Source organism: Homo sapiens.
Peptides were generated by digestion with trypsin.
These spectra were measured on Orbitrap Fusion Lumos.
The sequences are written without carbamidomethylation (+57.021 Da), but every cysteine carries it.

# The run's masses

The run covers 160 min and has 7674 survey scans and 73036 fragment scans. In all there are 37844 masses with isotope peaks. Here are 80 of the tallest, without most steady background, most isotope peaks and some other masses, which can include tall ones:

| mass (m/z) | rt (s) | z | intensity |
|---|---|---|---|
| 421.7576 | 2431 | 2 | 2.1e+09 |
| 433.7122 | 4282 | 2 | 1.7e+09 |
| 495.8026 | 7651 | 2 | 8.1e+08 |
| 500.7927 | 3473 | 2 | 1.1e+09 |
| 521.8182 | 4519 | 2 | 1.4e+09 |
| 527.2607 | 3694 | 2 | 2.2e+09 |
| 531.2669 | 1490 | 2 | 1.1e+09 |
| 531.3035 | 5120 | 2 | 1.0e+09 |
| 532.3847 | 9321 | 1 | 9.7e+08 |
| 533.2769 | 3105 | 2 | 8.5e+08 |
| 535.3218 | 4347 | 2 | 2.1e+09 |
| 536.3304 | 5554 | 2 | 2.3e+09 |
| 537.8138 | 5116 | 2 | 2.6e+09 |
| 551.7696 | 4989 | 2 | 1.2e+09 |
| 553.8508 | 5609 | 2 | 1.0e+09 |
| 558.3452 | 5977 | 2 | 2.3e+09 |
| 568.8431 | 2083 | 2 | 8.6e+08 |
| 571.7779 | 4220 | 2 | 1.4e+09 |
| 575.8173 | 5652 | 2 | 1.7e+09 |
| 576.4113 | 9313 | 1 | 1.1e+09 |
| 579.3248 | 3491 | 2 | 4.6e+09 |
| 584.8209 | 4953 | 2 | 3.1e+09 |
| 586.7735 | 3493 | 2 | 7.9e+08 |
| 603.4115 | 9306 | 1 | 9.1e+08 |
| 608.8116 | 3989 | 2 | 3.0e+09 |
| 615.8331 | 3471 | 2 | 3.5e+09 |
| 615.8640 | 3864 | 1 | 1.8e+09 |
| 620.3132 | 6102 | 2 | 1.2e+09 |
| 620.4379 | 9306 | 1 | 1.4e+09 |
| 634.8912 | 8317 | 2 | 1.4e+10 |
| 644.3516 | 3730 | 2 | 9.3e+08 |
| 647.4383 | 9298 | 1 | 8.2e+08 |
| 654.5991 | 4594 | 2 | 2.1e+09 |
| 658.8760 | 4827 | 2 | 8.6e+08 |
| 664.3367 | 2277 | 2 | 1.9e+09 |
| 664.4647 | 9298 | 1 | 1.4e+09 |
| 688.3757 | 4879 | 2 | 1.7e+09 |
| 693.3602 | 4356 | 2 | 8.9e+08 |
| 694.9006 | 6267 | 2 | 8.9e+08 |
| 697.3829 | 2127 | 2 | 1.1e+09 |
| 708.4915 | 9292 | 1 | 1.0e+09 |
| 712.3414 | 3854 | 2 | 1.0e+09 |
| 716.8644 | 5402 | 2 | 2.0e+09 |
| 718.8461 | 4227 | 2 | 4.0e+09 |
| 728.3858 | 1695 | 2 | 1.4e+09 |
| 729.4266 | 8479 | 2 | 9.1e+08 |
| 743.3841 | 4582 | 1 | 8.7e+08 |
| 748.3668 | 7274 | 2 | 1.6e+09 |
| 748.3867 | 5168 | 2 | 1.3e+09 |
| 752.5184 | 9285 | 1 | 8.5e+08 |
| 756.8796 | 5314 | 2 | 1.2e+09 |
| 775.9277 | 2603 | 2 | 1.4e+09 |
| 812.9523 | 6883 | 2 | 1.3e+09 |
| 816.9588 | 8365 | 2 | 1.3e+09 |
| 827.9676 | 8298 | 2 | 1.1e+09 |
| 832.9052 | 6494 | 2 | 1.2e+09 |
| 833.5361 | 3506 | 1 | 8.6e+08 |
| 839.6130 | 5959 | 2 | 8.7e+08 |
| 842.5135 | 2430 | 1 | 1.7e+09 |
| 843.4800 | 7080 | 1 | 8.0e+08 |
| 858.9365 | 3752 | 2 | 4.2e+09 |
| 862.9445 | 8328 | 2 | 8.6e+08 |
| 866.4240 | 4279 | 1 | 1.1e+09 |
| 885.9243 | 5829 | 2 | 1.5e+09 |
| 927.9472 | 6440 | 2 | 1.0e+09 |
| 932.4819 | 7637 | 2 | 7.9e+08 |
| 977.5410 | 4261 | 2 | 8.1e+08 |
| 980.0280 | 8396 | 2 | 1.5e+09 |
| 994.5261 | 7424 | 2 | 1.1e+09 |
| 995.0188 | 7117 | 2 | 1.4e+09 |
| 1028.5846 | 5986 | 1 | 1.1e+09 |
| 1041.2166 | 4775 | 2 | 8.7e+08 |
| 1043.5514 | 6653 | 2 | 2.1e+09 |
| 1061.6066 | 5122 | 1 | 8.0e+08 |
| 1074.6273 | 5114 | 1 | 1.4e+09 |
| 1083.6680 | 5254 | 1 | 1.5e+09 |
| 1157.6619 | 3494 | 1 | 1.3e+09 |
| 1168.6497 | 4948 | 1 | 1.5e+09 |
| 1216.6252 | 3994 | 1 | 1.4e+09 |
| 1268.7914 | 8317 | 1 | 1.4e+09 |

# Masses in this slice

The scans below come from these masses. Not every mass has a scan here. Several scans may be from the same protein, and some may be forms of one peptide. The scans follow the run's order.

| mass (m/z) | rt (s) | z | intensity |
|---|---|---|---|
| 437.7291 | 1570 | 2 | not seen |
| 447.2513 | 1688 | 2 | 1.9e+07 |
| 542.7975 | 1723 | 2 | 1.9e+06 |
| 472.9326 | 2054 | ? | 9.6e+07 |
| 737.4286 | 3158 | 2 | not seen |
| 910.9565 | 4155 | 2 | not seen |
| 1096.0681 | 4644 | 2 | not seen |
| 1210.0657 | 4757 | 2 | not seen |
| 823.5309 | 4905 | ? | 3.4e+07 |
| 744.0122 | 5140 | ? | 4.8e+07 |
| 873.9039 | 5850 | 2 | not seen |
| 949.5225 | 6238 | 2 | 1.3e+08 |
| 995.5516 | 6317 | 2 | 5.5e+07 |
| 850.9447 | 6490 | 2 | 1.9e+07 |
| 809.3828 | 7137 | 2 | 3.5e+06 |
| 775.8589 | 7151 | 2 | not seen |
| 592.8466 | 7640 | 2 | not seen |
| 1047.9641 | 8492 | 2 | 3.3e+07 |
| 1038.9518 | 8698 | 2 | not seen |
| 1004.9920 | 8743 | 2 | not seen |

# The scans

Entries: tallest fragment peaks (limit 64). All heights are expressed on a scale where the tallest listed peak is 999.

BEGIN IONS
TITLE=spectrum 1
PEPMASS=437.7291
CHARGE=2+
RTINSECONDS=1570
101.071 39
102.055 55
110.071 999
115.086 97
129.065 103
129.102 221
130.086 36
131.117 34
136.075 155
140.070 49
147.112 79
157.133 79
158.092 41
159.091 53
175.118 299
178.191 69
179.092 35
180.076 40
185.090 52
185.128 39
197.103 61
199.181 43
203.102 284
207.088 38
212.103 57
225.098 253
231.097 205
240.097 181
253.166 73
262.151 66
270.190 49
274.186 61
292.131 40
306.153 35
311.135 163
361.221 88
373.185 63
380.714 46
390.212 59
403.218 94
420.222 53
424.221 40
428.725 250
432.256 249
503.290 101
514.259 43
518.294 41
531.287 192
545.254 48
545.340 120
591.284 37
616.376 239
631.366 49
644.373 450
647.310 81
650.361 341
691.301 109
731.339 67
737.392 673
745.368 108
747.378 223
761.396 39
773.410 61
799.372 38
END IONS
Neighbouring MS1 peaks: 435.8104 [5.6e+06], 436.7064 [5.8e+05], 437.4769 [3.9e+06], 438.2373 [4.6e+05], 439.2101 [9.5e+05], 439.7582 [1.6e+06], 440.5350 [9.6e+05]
Identified fragments:
101.07  imm(Q)
110.07  imm(H)
158.09  y(1)-17
175.12  y(1)
197.10  a(2)
207.09  b(2)-18
225.10  b(2)
373.19  y(3)-17
390.21  y(3)
428.73  precursor-18^2
503.29  y(4)
650.36  y(5)
737.39  y(6)
Proposed peptide: HSFLSQR
Conf.: 98%
Competing matches: none

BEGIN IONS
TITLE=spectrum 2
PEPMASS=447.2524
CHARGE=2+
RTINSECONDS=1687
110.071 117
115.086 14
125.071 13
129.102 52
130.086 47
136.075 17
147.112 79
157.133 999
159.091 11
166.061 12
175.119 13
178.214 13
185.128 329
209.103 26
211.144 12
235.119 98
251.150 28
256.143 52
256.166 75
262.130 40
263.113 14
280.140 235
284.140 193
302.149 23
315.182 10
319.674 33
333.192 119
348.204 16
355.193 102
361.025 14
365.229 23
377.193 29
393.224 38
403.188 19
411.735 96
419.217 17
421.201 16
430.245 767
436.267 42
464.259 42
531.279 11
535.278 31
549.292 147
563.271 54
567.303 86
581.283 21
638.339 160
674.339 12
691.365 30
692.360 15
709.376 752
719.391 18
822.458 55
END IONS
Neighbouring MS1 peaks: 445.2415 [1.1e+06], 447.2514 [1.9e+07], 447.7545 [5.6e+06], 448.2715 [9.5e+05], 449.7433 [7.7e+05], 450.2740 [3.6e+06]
Identified fragments:
110.07  imm(H)
129.10  y(1)-18
130.09  y(1)-17
147.11  y(1)
157.13  a(2)
159.09  imm(W)
185.13  b(2)
209.10  int(AH)
235.12  int(HP)
256.14  int(PW-28)
256.17  b(3)
280.14  int(AAH)
284.14  int(PW)
315.18  y(2)-18
319.67  y(5)^2
333.19  y(2)
355.19  y(6)^2
377.19  int(AAHP)
393.22  int(LAAH)
411.74  y(7)^2
430.25  y(3)
436.27  a(5)
464.26  b(5)
549.29  y(4)-18
567.30  y(4)
638.34  y(5)
709.38  y(6)
822.46  y(7)
Proposed peptide: ALAAHPWK
Conf.: 99%
Competing matches: none

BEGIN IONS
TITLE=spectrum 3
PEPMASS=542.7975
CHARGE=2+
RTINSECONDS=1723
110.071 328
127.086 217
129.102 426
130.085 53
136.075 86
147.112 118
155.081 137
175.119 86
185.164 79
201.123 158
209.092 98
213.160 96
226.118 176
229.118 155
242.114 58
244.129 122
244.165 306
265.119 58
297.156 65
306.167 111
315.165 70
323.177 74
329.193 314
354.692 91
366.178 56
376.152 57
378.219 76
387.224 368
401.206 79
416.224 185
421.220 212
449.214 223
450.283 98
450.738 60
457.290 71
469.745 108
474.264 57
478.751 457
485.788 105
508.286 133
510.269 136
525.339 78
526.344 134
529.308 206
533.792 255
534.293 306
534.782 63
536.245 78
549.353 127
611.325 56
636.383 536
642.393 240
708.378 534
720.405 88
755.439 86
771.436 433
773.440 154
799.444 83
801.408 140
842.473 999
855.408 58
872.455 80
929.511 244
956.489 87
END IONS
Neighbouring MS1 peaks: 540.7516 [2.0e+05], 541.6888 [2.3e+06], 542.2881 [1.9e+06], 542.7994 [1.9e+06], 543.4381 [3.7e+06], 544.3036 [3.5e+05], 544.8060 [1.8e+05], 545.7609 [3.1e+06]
Identified fragments:
110.07  imm(H)
129.10  y(1)-18
130.09  y(1)-17
147.11  y(1)
378.22  y(6)-18^2
387.22  y(6)^2
421.22  a(4)
449.21  b(4)
450.28  y(3)
469.75  b(8)^2
533.79  precursor-18^2
534.29  precursor-18^2+i
536.25  b(5)
549.35  y(4)
636.38  y(5)
755.44  y(6)-18
773.44  y(6)
Proposed peptide: [-17.0265]-QTVHSVFRK
Conf.: 99%
Competing matches: none

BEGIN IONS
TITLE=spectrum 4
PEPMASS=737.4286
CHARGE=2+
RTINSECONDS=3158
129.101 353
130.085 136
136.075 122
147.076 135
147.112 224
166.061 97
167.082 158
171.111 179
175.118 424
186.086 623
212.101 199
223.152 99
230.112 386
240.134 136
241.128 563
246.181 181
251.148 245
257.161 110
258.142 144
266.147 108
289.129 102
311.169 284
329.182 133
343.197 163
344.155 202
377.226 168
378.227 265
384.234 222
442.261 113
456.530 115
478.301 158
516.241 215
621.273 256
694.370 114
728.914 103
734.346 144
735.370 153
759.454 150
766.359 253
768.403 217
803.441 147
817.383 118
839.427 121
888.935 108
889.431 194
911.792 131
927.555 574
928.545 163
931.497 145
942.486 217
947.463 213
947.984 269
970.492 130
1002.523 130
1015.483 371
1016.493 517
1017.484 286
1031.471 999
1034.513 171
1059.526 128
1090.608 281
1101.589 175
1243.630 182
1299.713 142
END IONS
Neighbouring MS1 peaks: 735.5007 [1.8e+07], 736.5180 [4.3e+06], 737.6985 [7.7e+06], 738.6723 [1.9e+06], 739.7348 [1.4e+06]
Identified fragments:
136.08  imm(Y)
175.12  y(1)
257.16  y(2)-17
384.23  b(3)
728.91  precursor-17^2
759.45  y(7)
889.43  b(8)
927.56  y(9)
1002.52  b(9)
1090.61  y(10)
1101.59  b(10)
1299.71  b(12)
Proposed peptide: LNRYPASSLVVVR
Conf.: 90%
Competing matches: none

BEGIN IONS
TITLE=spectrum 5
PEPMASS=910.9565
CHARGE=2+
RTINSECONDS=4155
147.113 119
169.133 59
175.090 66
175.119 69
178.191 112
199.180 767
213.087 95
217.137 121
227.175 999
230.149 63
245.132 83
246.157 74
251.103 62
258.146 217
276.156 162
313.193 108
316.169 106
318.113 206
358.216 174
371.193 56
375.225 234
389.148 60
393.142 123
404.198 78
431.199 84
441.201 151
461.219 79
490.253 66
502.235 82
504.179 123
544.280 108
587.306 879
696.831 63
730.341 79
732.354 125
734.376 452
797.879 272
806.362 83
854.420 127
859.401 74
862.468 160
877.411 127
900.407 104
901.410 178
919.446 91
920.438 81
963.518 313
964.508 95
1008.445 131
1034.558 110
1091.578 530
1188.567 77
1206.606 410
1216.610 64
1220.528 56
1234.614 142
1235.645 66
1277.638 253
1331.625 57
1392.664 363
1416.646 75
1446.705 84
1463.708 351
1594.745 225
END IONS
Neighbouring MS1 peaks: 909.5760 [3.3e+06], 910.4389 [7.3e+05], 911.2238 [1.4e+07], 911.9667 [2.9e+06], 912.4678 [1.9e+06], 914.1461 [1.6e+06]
Identified fragments:
147.11  y(1)
199.18  a(2)
213.09  int(PD)
217.14  int(LM-28)
227.18  b(2)
230.15  int(TK)
245.13  int(LM)
258.15  y(2)-18
276.16  y(2)
316.17  int(LMA)
318.11  int(MAD)
358.22  b(3)
375.23  y(3)
389.15  int(MADA)
431.20  int(LMAD)
441.20  int(PDVE)
490.25  y(4)
544.28  b(5)
587.31  y(5)
696.83  y(13)^2
730.34  b(7)
732.35  y(14)^2
734.38  y(6)
797.88  y(15)^2
854.42  y(16)^2
862.47  y(7)
963.52  y(8)
1034.56  y(9)
1091.58  y(10)
1206.61  y(11)
1216.61  b(12)-18
1234.61  b(12)
1277.64  y(12)
1392.66  y(13)
1446.71  b(14)
1463.71  y(14)
1594.75  y(15)
Proposed peptide: ILMADADGATKFPDVEK
Conf.: 99%
Competing matches: none

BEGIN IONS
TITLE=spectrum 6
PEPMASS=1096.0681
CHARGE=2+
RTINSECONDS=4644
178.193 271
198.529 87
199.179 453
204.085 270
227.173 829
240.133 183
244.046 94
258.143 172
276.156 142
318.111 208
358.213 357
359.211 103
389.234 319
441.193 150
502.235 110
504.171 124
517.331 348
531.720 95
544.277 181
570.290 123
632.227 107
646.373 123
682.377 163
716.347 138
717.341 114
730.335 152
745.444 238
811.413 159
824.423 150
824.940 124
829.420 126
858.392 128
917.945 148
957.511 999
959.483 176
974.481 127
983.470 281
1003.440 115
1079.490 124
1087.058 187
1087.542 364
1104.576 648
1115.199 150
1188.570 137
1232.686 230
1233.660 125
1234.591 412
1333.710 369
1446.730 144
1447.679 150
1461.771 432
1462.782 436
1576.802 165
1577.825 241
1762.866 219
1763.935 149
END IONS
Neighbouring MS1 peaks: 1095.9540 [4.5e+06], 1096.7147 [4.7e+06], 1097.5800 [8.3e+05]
Compared with scan 5, the neutral mass is about 370.22 Da heavier. The peaks in common include that scan's b(2), b(3), b(5), b(7), b(12) and y(2). Moved by the same mass: that scan's y(1) to 517.33 (y(4) here), y(3) to 745.44 (y(6) here), y(5) to 957.51 (y(8) here), y(6) to 1104.58 (y(9) here), y(7) to 1232.69 (y(10) here).
Identified fragments:
199.18  a(2)
227.17  b(2)
258.14  y(2)-18
276.16  y(2)
318.11  int(MAD)
358.21  b(3)
389.23  y(3)
441.19  int(PDVE)
517.33  y(4)
544.28  b(5)
646.37  y(5)
730.34  b(7)
745.44  y(6)
824.42  y(15)^2
858.39  b(9)
957.51  y(8)
974.48  y(18)-17^2
1087.06  precursor-18^2
1087.54  b(11)
1104.58  y(9)
1232.69  y(10)
1234.59  b(12)
1333.71  y(11)
1461.77  y(13)
1462.78  y(13)+i
1576.80  y(14)
1762.87  y(16)
Proposed peptide: ILMADADGATKFPDVEKLEK
Conf.: 99%
Competing matches: none

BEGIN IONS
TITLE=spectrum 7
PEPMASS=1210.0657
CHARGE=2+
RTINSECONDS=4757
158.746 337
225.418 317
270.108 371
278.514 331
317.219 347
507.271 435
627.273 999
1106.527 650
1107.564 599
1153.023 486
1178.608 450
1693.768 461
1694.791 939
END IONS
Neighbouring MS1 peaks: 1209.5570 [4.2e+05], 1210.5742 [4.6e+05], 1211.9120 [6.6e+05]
Identified fragments:
270.11  b(3)
507.27  y(4)
627.27  b(7)
1693.77  y(16)
Proposed peptide: [-17.0265]-QASASQAVGETYHASGAELAGFQR
Conf.: 60%
Competing matches: none

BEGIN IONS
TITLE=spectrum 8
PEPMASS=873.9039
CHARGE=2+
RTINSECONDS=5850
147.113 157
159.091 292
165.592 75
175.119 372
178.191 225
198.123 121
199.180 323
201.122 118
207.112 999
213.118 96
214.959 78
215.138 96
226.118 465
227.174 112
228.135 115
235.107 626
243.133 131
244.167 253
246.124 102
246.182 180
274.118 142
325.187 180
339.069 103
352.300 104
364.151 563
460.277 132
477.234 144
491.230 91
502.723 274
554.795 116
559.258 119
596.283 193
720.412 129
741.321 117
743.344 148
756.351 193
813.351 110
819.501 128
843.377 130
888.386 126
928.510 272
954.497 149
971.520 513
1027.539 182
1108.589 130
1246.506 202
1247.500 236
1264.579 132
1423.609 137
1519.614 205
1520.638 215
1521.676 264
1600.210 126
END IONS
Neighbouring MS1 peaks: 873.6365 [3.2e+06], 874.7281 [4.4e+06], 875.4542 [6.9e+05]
Identified fragments:
147.11  y(1)
198.12  a(2)
226.12  b(2)
244.17  y(2)
325.19  b(3)
491.23  y(4)
741.32  y(6)
888.39  y(7)
1521.68  y(12)
Proposed peptide: PQVYEELFSYSCPK
Conf.: 99%
Competing matches: none

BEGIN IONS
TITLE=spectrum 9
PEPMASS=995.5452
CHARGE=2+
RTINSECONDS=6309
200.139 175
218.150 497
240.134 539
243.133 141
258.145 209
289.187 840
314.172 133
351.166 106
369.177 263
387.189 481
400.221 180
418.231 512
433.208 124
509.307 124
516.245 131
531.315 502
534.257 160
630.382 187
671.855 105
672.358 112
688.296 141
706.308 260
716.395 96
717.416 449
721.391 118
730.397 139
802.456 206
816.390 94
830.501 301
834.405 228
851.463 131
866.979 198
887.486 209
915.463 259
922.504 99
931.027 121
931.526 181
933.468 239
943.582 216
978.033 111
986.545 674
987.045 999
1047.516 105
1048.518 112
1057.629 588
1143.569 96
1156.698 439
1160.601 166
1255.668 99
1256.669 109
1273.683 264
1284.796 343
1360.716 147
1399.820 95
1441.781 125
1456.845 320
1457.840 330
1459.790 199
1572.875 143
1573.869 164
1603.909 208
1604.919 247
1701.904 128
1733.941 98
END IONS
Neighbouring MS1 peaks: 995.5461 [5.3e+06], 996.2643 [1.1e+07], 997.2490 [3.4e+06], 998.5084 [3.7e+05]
Identified fragments:
200.14  y(2)-18
218.15  y(2)
240.13  b(2)-18
243.13  int(LE)
258.15  b(2)
289.19  y(3)
314.17  int(LEA)
369.18  b(3)-18
387.19  b(3)
400.22  y(4)-18
418.23  y(4)
516.25  b(4)-18
531.32  y(5)
534.26  b(4)
630.38  y(6)
671.86  b(12)-18^2
672.36  b(12)-18^2+i
688.30  b(6)-18
706.31  b(6)
717.42  y(7)
721.39  b(13)-18^2
730.40  b(13)^2
802.46  y(15)^2
816.39  b(7)-18
830.50  y(8)
834.41  b(7)
851.46  b(15)^2
866.98  y(16)^2
915.46  b(8)-18
922.50  b(17)^2
931.03  y(17)^2
931.53  y(17)^2+i
933.47  b(8)
943.58  y(9)
986.55  precursor-18^2
987.05  precursor-17^2
1047.52  b(9)
1048.52  b(9)+i
1057.63  y(10)
1143.57  b(10)-17
1156.70  y(11)
1160.60  b(10)
1255.67  b(11)-18
1256.67  b(11)-17
1273.68  b(11)
1284.80  y(12)
1360.72  b(12)
1399.82  y(13)
1441.78  b(13)-18
1456.85  y(14)
1457.84  y(14)+i
1459.79  b(13)
1572.88  b(14)
1573.87  b(14)+i
1603.91  y(15)
1604.92  y(15)+i
1701.90  b(15)
Proposed peptide: EKEFGDKVNLLSVLEAAK
Conf.: 99%
Competing matches: none

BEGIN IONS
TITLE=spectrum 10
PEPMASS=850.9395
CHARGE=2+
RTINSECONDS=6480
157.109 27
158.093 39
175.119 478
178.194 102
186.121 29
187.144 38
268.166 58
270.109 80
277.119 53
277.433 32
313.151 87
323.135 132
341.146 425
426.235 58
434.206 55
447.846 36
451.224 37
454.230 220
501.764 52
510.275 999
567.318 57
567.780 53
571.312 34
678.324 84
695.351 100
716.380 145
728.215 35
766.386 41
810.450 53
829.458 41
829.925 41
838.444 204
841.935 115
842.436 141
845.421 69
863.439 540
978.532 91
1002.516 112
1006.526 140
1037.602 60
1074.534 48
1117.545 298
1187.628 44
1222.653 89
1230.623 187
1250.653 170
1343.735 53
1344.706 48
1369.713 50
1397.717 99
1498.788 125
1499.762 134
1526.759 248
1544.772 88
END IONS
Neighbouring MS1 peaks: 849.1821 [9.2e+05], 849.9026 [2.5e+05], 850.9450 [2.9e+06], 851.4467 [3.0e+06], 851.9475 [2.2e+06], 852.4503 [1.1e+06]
Identified fragments:
157.11  y(1)-18
158.09  y(1)-17
175.12  y(1)
270.11  b(3)
277.12  int(FE)
313.15  a(4)
323.14  b(4)-18
341.15  b(4)
426.24  a(5)
434.21  y(3)-17
451.22  y(3)
454.23  b(5)
501.76  y(8)-17^2
510.28  y(8)^2
567.32  b(6)
567.78  y(9)^2
678.32  y(5)-17
695.35  y(5)
716.38  y(12)^2
766.39  y(6)
810.45  a(8)
838.44  b(8)
841.94  precursor-18^2
842.44  precursor-17^2
845.42  y(7)-18
863.44  y(7)
978.53  a(10)
1002.52  y(8)-17
1006.53  b(10)
1117.55  y(9)-17
1222.65  a(12)
1230.62  y(10)-17
1250.65  b(12)
1397.72  b(13)
1526.76  b(14)
Proposed peptide: [-17.0265]-QASALIDRPAPFFER
Conf.: 99%
Competing matches: none

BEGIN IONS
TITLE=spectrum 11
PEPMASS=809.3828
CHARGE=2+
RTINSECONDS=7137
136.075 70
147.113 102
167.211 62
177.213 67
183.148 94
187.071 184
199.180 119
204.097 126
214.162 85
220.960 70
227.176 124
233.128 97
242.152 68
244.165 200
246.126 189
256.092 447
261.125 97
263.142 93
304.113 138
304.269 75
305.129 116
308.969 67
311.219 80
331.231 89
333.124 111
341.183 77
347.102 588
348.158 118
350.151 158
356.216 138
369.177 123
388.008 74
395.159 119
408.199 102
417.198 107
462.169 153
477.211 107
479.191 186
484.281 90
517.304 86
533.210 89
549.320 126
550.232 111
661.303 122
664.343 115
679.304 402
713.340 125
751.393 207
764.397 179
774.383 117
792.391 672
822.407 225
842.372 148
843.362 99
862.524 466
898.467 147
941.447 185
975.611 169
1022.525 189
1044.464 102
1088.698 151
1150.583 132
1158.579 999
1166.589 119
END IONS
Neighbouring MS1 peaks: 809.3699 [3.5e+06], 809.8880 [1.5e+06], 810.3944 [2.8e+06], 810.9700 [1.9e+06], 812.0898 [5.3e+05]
Identified fragments:
136.08  imm(Y)
147.11  y(1)
187.07  b(2)
347.10  b(3)
348.16  int(FAE)
517.30  y(5)
751.39  y(7)
898.47  y(8)
1158.58  y(10)
Proposed peptide: GECLPYFSFAEVAK
Conf.: 99%
Competing matches: none

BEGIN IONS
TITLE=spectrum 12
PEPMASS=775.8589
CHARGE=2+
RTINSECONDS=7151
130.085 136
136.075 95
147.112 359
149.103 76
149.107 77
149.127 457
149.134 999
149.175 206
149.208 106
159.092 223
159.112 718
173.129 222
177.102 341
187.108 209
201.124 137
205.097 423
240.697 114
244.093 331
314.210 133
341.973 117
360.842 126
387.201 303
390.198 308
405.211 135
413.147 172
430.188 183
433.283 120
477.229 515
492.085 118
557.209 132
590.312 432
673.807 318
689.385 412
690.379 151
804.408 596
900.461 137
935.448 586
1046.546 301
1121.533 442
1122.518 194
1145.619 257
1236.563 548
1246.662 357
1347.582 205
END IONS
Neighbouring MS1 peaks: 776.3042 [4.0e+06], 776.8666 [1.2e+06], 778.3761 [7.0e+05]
Identified fragments:
130.09  y(1)-17
147.11  y(1)
159.09  imm(W)
159.11  a(2)
173.13  int(LS-28)
187.11  b(2)
201.12  int(LS)
244.09  int(QD)
390.20  y(4)
430.19  b(4)
477.23  y(5)
590.31  y(6)
673.81  y(12)-18^2
689.39  y(7)
804.41  y(8)
935.45  y(9)
1121.53  y(10)
1236.56  y(11)
1347.58  y(12)-17
Proposed peptide: SVQDWMDVLSGGEK
Conf.: 99%
Competing matches: none

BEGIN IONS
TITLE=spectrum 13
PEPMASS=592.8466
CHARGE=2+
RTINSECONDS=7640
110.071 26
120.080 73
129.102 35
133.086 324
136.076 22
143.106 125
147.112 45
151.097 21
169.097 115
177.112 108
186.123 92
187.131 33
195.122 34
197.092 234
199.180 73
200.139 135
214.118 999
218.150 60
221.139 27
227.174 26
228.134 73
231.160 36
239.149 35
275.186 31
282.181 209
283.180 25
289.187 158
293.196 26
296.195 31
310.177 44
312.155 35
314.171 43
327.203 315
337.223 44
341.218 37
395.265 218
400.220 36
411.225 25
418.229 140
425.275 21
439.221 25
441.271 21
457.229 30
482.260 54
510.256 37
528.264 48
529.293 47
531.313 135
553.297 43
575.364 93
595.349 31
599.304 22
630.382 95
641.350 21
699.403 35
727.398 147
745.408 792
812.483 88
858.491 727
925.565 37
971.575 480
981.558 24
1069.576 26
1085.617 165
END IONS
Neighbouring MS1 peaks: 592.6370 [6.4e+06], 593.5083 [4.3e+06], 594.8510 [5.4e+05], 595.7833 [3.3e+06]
Relative to scan 9, this peptide measures about 805.40 Da lighter. The peaks in common include that scan's y(2), y(3), y(4), y(5) and y(6).
Identified fragments:
129.10  y(1)-18
147.11  y(1)
186.12  a(2)
197.09  b(2)-17
199.18  int(LL-28)
200.14  y(2)-18
214.12  b(2)
218.15  y(2)
227.17  int(LL)
228.13  int(NL)
289.19  y(3)
310.18  b(3)-17
314.17  int(LEA)
327.20  b(3)
341.22  int(NLL)
400.22  y(4)-18
418.23  y(4)
441.27  int(LLS[+27.9949]V)
457.23  int(S[+27.9949]VLE)
531.31  y(5)
630.38  y(6)
727.40  y(7)-18
745.41  y(7)
858.49  y(8)
971.58  y(9)
1085.62  y(10)
Proposed peptide: VNLLS[+27.9949]VLEAAK
Conf.: 90%
Competing matches: none

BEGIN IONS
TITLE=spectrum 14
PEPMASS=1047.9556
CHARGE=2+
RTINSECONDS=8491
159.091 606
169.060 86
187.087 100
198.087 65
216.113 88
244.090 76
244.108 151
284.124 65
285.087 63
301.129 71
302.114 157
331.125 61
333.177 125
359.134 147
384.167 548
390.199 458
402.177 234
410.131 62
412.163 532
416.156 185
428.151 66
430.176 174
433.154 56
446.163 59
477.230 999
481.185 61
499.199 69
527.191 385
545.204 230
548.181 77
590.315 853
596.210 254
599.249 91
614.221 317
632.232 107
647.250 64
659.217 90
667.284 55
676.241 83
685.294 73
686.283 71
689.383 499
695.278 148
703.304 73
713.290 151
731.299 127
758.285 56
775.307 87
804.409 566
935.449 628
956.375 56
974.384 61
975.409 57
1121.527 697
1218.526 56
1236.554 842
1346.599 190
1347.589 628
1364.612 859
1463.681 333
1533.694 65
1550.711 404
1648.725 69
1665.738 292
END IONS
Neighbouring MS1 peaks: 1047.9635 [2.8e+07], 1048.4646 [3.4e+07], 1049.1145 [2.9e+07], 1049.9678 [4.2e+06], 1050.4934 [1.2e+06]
Compared with scan 12, this peptide measures about 544.19 Da heavier. The peaks in common include scan 12's y(4), y(5), y(6), y(7), y(8), y(9), y(10) and y(11). Moved by the same mass: that scan's b(2) to 731.30 (b(7) here), b(4) to 974.38 (b(9) here).
Identified fragments:
159.09  imm(W)
169.06  b(2)-18
216.11  int(GW-28)
244.09  b(3)
244.11  int(GW)
301.13  int(GGW)
302.11  int(WD)
331.13  int(SGGE)
333.18  y(3)
359.13  int(GWD)
390.20  y(4)
402.18  a(4)
412.16  b(4)-18
416.16  int(GGWD)
430.18  b(4)
433.15  int(DWM)
446.16  int(GWDS)
477.23  y(5)
527.19  b(5)-18
545.20  b(5)
548.18  int(DWMD)
590.32  y(6)
614.22  b(6)-18
632.23  b(6)
689.38  y(7)
703.30  a(7)
713.29  b(7)-18
731.30  b(7)
804.41  y(8)
935.45  y(9)
956.38  b(9)-18
974.38  b(9)
1121.53  y(10)
1236.55  y(11)
1346.60  y(12)-18
1347.59  y(12)-17
1364.61  y(12)
1463.68  y(13)
1533.69  y(14)-17
1550.71  y(14)
1648.73  y(15)-17
1665.74  y(15)
Proposed peptide: EGGWDSVQDWMDVLSGGEK
Conf.: 99%
Competing matches: none

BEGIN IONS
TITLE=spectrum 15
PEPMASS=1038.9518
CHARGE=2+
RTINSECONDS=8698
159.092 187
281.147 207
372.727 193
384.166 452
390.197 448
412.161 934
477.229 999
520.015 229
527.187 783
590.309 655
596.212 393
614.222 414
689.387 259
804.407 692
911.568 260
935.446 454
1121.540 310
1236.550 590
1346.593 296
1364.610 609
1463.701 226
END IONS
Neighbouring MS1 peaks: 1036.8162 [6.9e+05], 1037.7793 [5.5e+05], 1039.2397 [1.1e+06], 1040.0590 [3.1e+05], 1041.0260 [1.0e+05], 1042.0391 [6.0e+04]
Relative to scan 14, this peptide measures about 18.01 Da lighter. Shared peaks include scan 14's y(5), y(6), y(7), y(8), y(9), y(10), y(11) and y(12). Shifted by that mass: scan 14's b(4) to 412.16, b(5) to 527.19, b(6) to 614.22.
Identified fragments:
159.09  imm(W)
384.17  a(4)
390.20  y(4)
412.16  b(4)
477.23  y(5)
527.19  b(5)
590.31  y(6)
596.21  b(6)-18
614.22  b(6)
689.39  y(7)
804.41  y(8)
935.45  y(9)
1121.54  y(10)
1236.55  y(11)
1346.59  y(12)-18
1364.61  y(12)
Proposed peptide: [-18.0106]-EGGWDSVQDWMDVLSGGEK
Conf.: 75%
Competing matches: none

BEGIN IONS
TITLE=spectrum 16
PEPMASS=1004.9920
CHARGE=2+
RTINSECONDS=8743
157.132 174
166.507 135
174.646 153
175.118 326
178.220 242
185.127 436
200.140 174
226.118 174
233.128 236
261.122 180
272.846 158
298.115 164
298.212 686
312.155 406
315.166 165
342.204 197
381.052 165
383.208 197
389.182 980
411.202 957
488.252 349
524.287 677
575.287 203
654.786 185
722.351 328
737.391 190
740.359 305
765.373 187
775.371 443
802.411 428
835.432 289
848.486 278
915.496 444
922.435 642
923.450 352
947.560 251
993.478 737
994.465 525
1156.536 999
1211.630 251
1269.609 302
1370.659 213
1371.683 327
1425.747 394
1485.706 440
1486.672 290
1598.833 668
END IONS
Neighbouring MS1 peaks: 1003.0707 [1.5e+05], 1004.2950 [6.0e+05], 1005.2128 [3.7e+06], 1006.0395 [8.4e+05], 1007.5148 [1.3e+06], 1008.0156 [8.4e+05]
Identified fragments:
175.12  y(1)
298.12  b(2)
342.20  int(LID)
383.21  a(3)
411.20  b(3)
524.29  b(4)
722.35  b(6)-18
740.36  b(6)
775.37  y(7)
835.43  b(7)-18
922.44  y(8)
993.48  y(9)
1156.54  y(10)
1269.61  y(11)
1370.66  y(12)
1485.71  y(13)
Proposed peptide: [-17.0265]-QWLIDTLYAFNSGNVER
Conf.: 99%
Competing matches: none

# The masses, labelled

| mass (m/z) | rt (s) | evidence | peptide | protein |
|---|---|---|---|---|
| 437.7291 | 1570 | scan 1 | HSFLSQR | CCPG1 (or a close relative) |
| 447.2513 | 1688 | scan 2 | ALAAHPWK | MPV17 |
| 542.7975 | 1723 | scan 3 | [-17.0265]-QTVHSVFRK | ABCD3 |
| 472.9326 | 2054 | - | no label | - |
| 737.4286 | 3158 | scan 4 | LNRYPASSLVVVR | TMEM59 |
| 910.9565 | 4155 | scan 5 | ILMADADGATKFPDVEK | ALG5 |
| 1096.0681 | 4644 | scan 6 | ILMADADGATKFPDVEKLEK | ALG5 |
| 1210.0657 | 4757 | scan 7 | [-17.0265]-QASASQAVGETYHASGAELAGFQR (uncertain) | SREBF2, if the peptide is right |
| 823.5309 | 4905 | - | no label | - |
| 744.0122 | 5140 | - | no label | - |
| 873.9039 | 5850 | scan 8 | PQVYEELFSYSCPK | EIF3L |
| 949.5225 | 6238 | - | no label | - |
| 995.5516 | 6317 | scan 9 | EKEFGDKVNLLSVLEAAK | PRXL2A |
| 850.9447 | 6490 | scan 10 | [-17.0265]-QASALIDRPAPFFER | EPB41L1 |
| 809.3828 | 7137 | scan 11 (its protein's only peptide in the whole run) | GECLPYFSFAEVAK | GNPTAB (rests on one peptide) |
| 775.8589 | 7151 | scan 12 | SVQDWMDVLSGGEK | ABCD3 |
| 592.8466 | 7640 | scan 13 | VNLLS[+27.9949]VLEAAK | PRXL2A |
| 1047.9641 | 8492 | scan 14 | EGGWDSVQDWMDVLSGGEK | ABCD3 |
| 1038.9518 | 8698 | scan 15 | [-18.0106]-EGGWDSVQDWMDVLSGGEK (uncertain) | ABCD3, if the peptide is right |
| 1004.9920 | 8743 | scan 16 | [-17.0265]-QWLIDTLYAFNSGNVER | PSMD13 |

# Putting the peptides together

- Scans 3, 12 and 14: 3 peptides of ATP-binding cassette sub-family D member 3 (ABCD3, P28288). These scans cover residues 290-298 and 558-576 of its 659 residues. Scan 15 may belong here too.
- Scans 5 and 6: 2 peptides of Dolichyl-phosphate beta-glucosyltransferase (ALG5, Q9Y673). These scans cover residues 159-178 of its 324 residues.
- Scans 9 and 13: 2 peptides of Peroxiredoxin-like 2A (PRXL2A, Q9BRX8). These scans cover residues 200-217 of its 229 residues.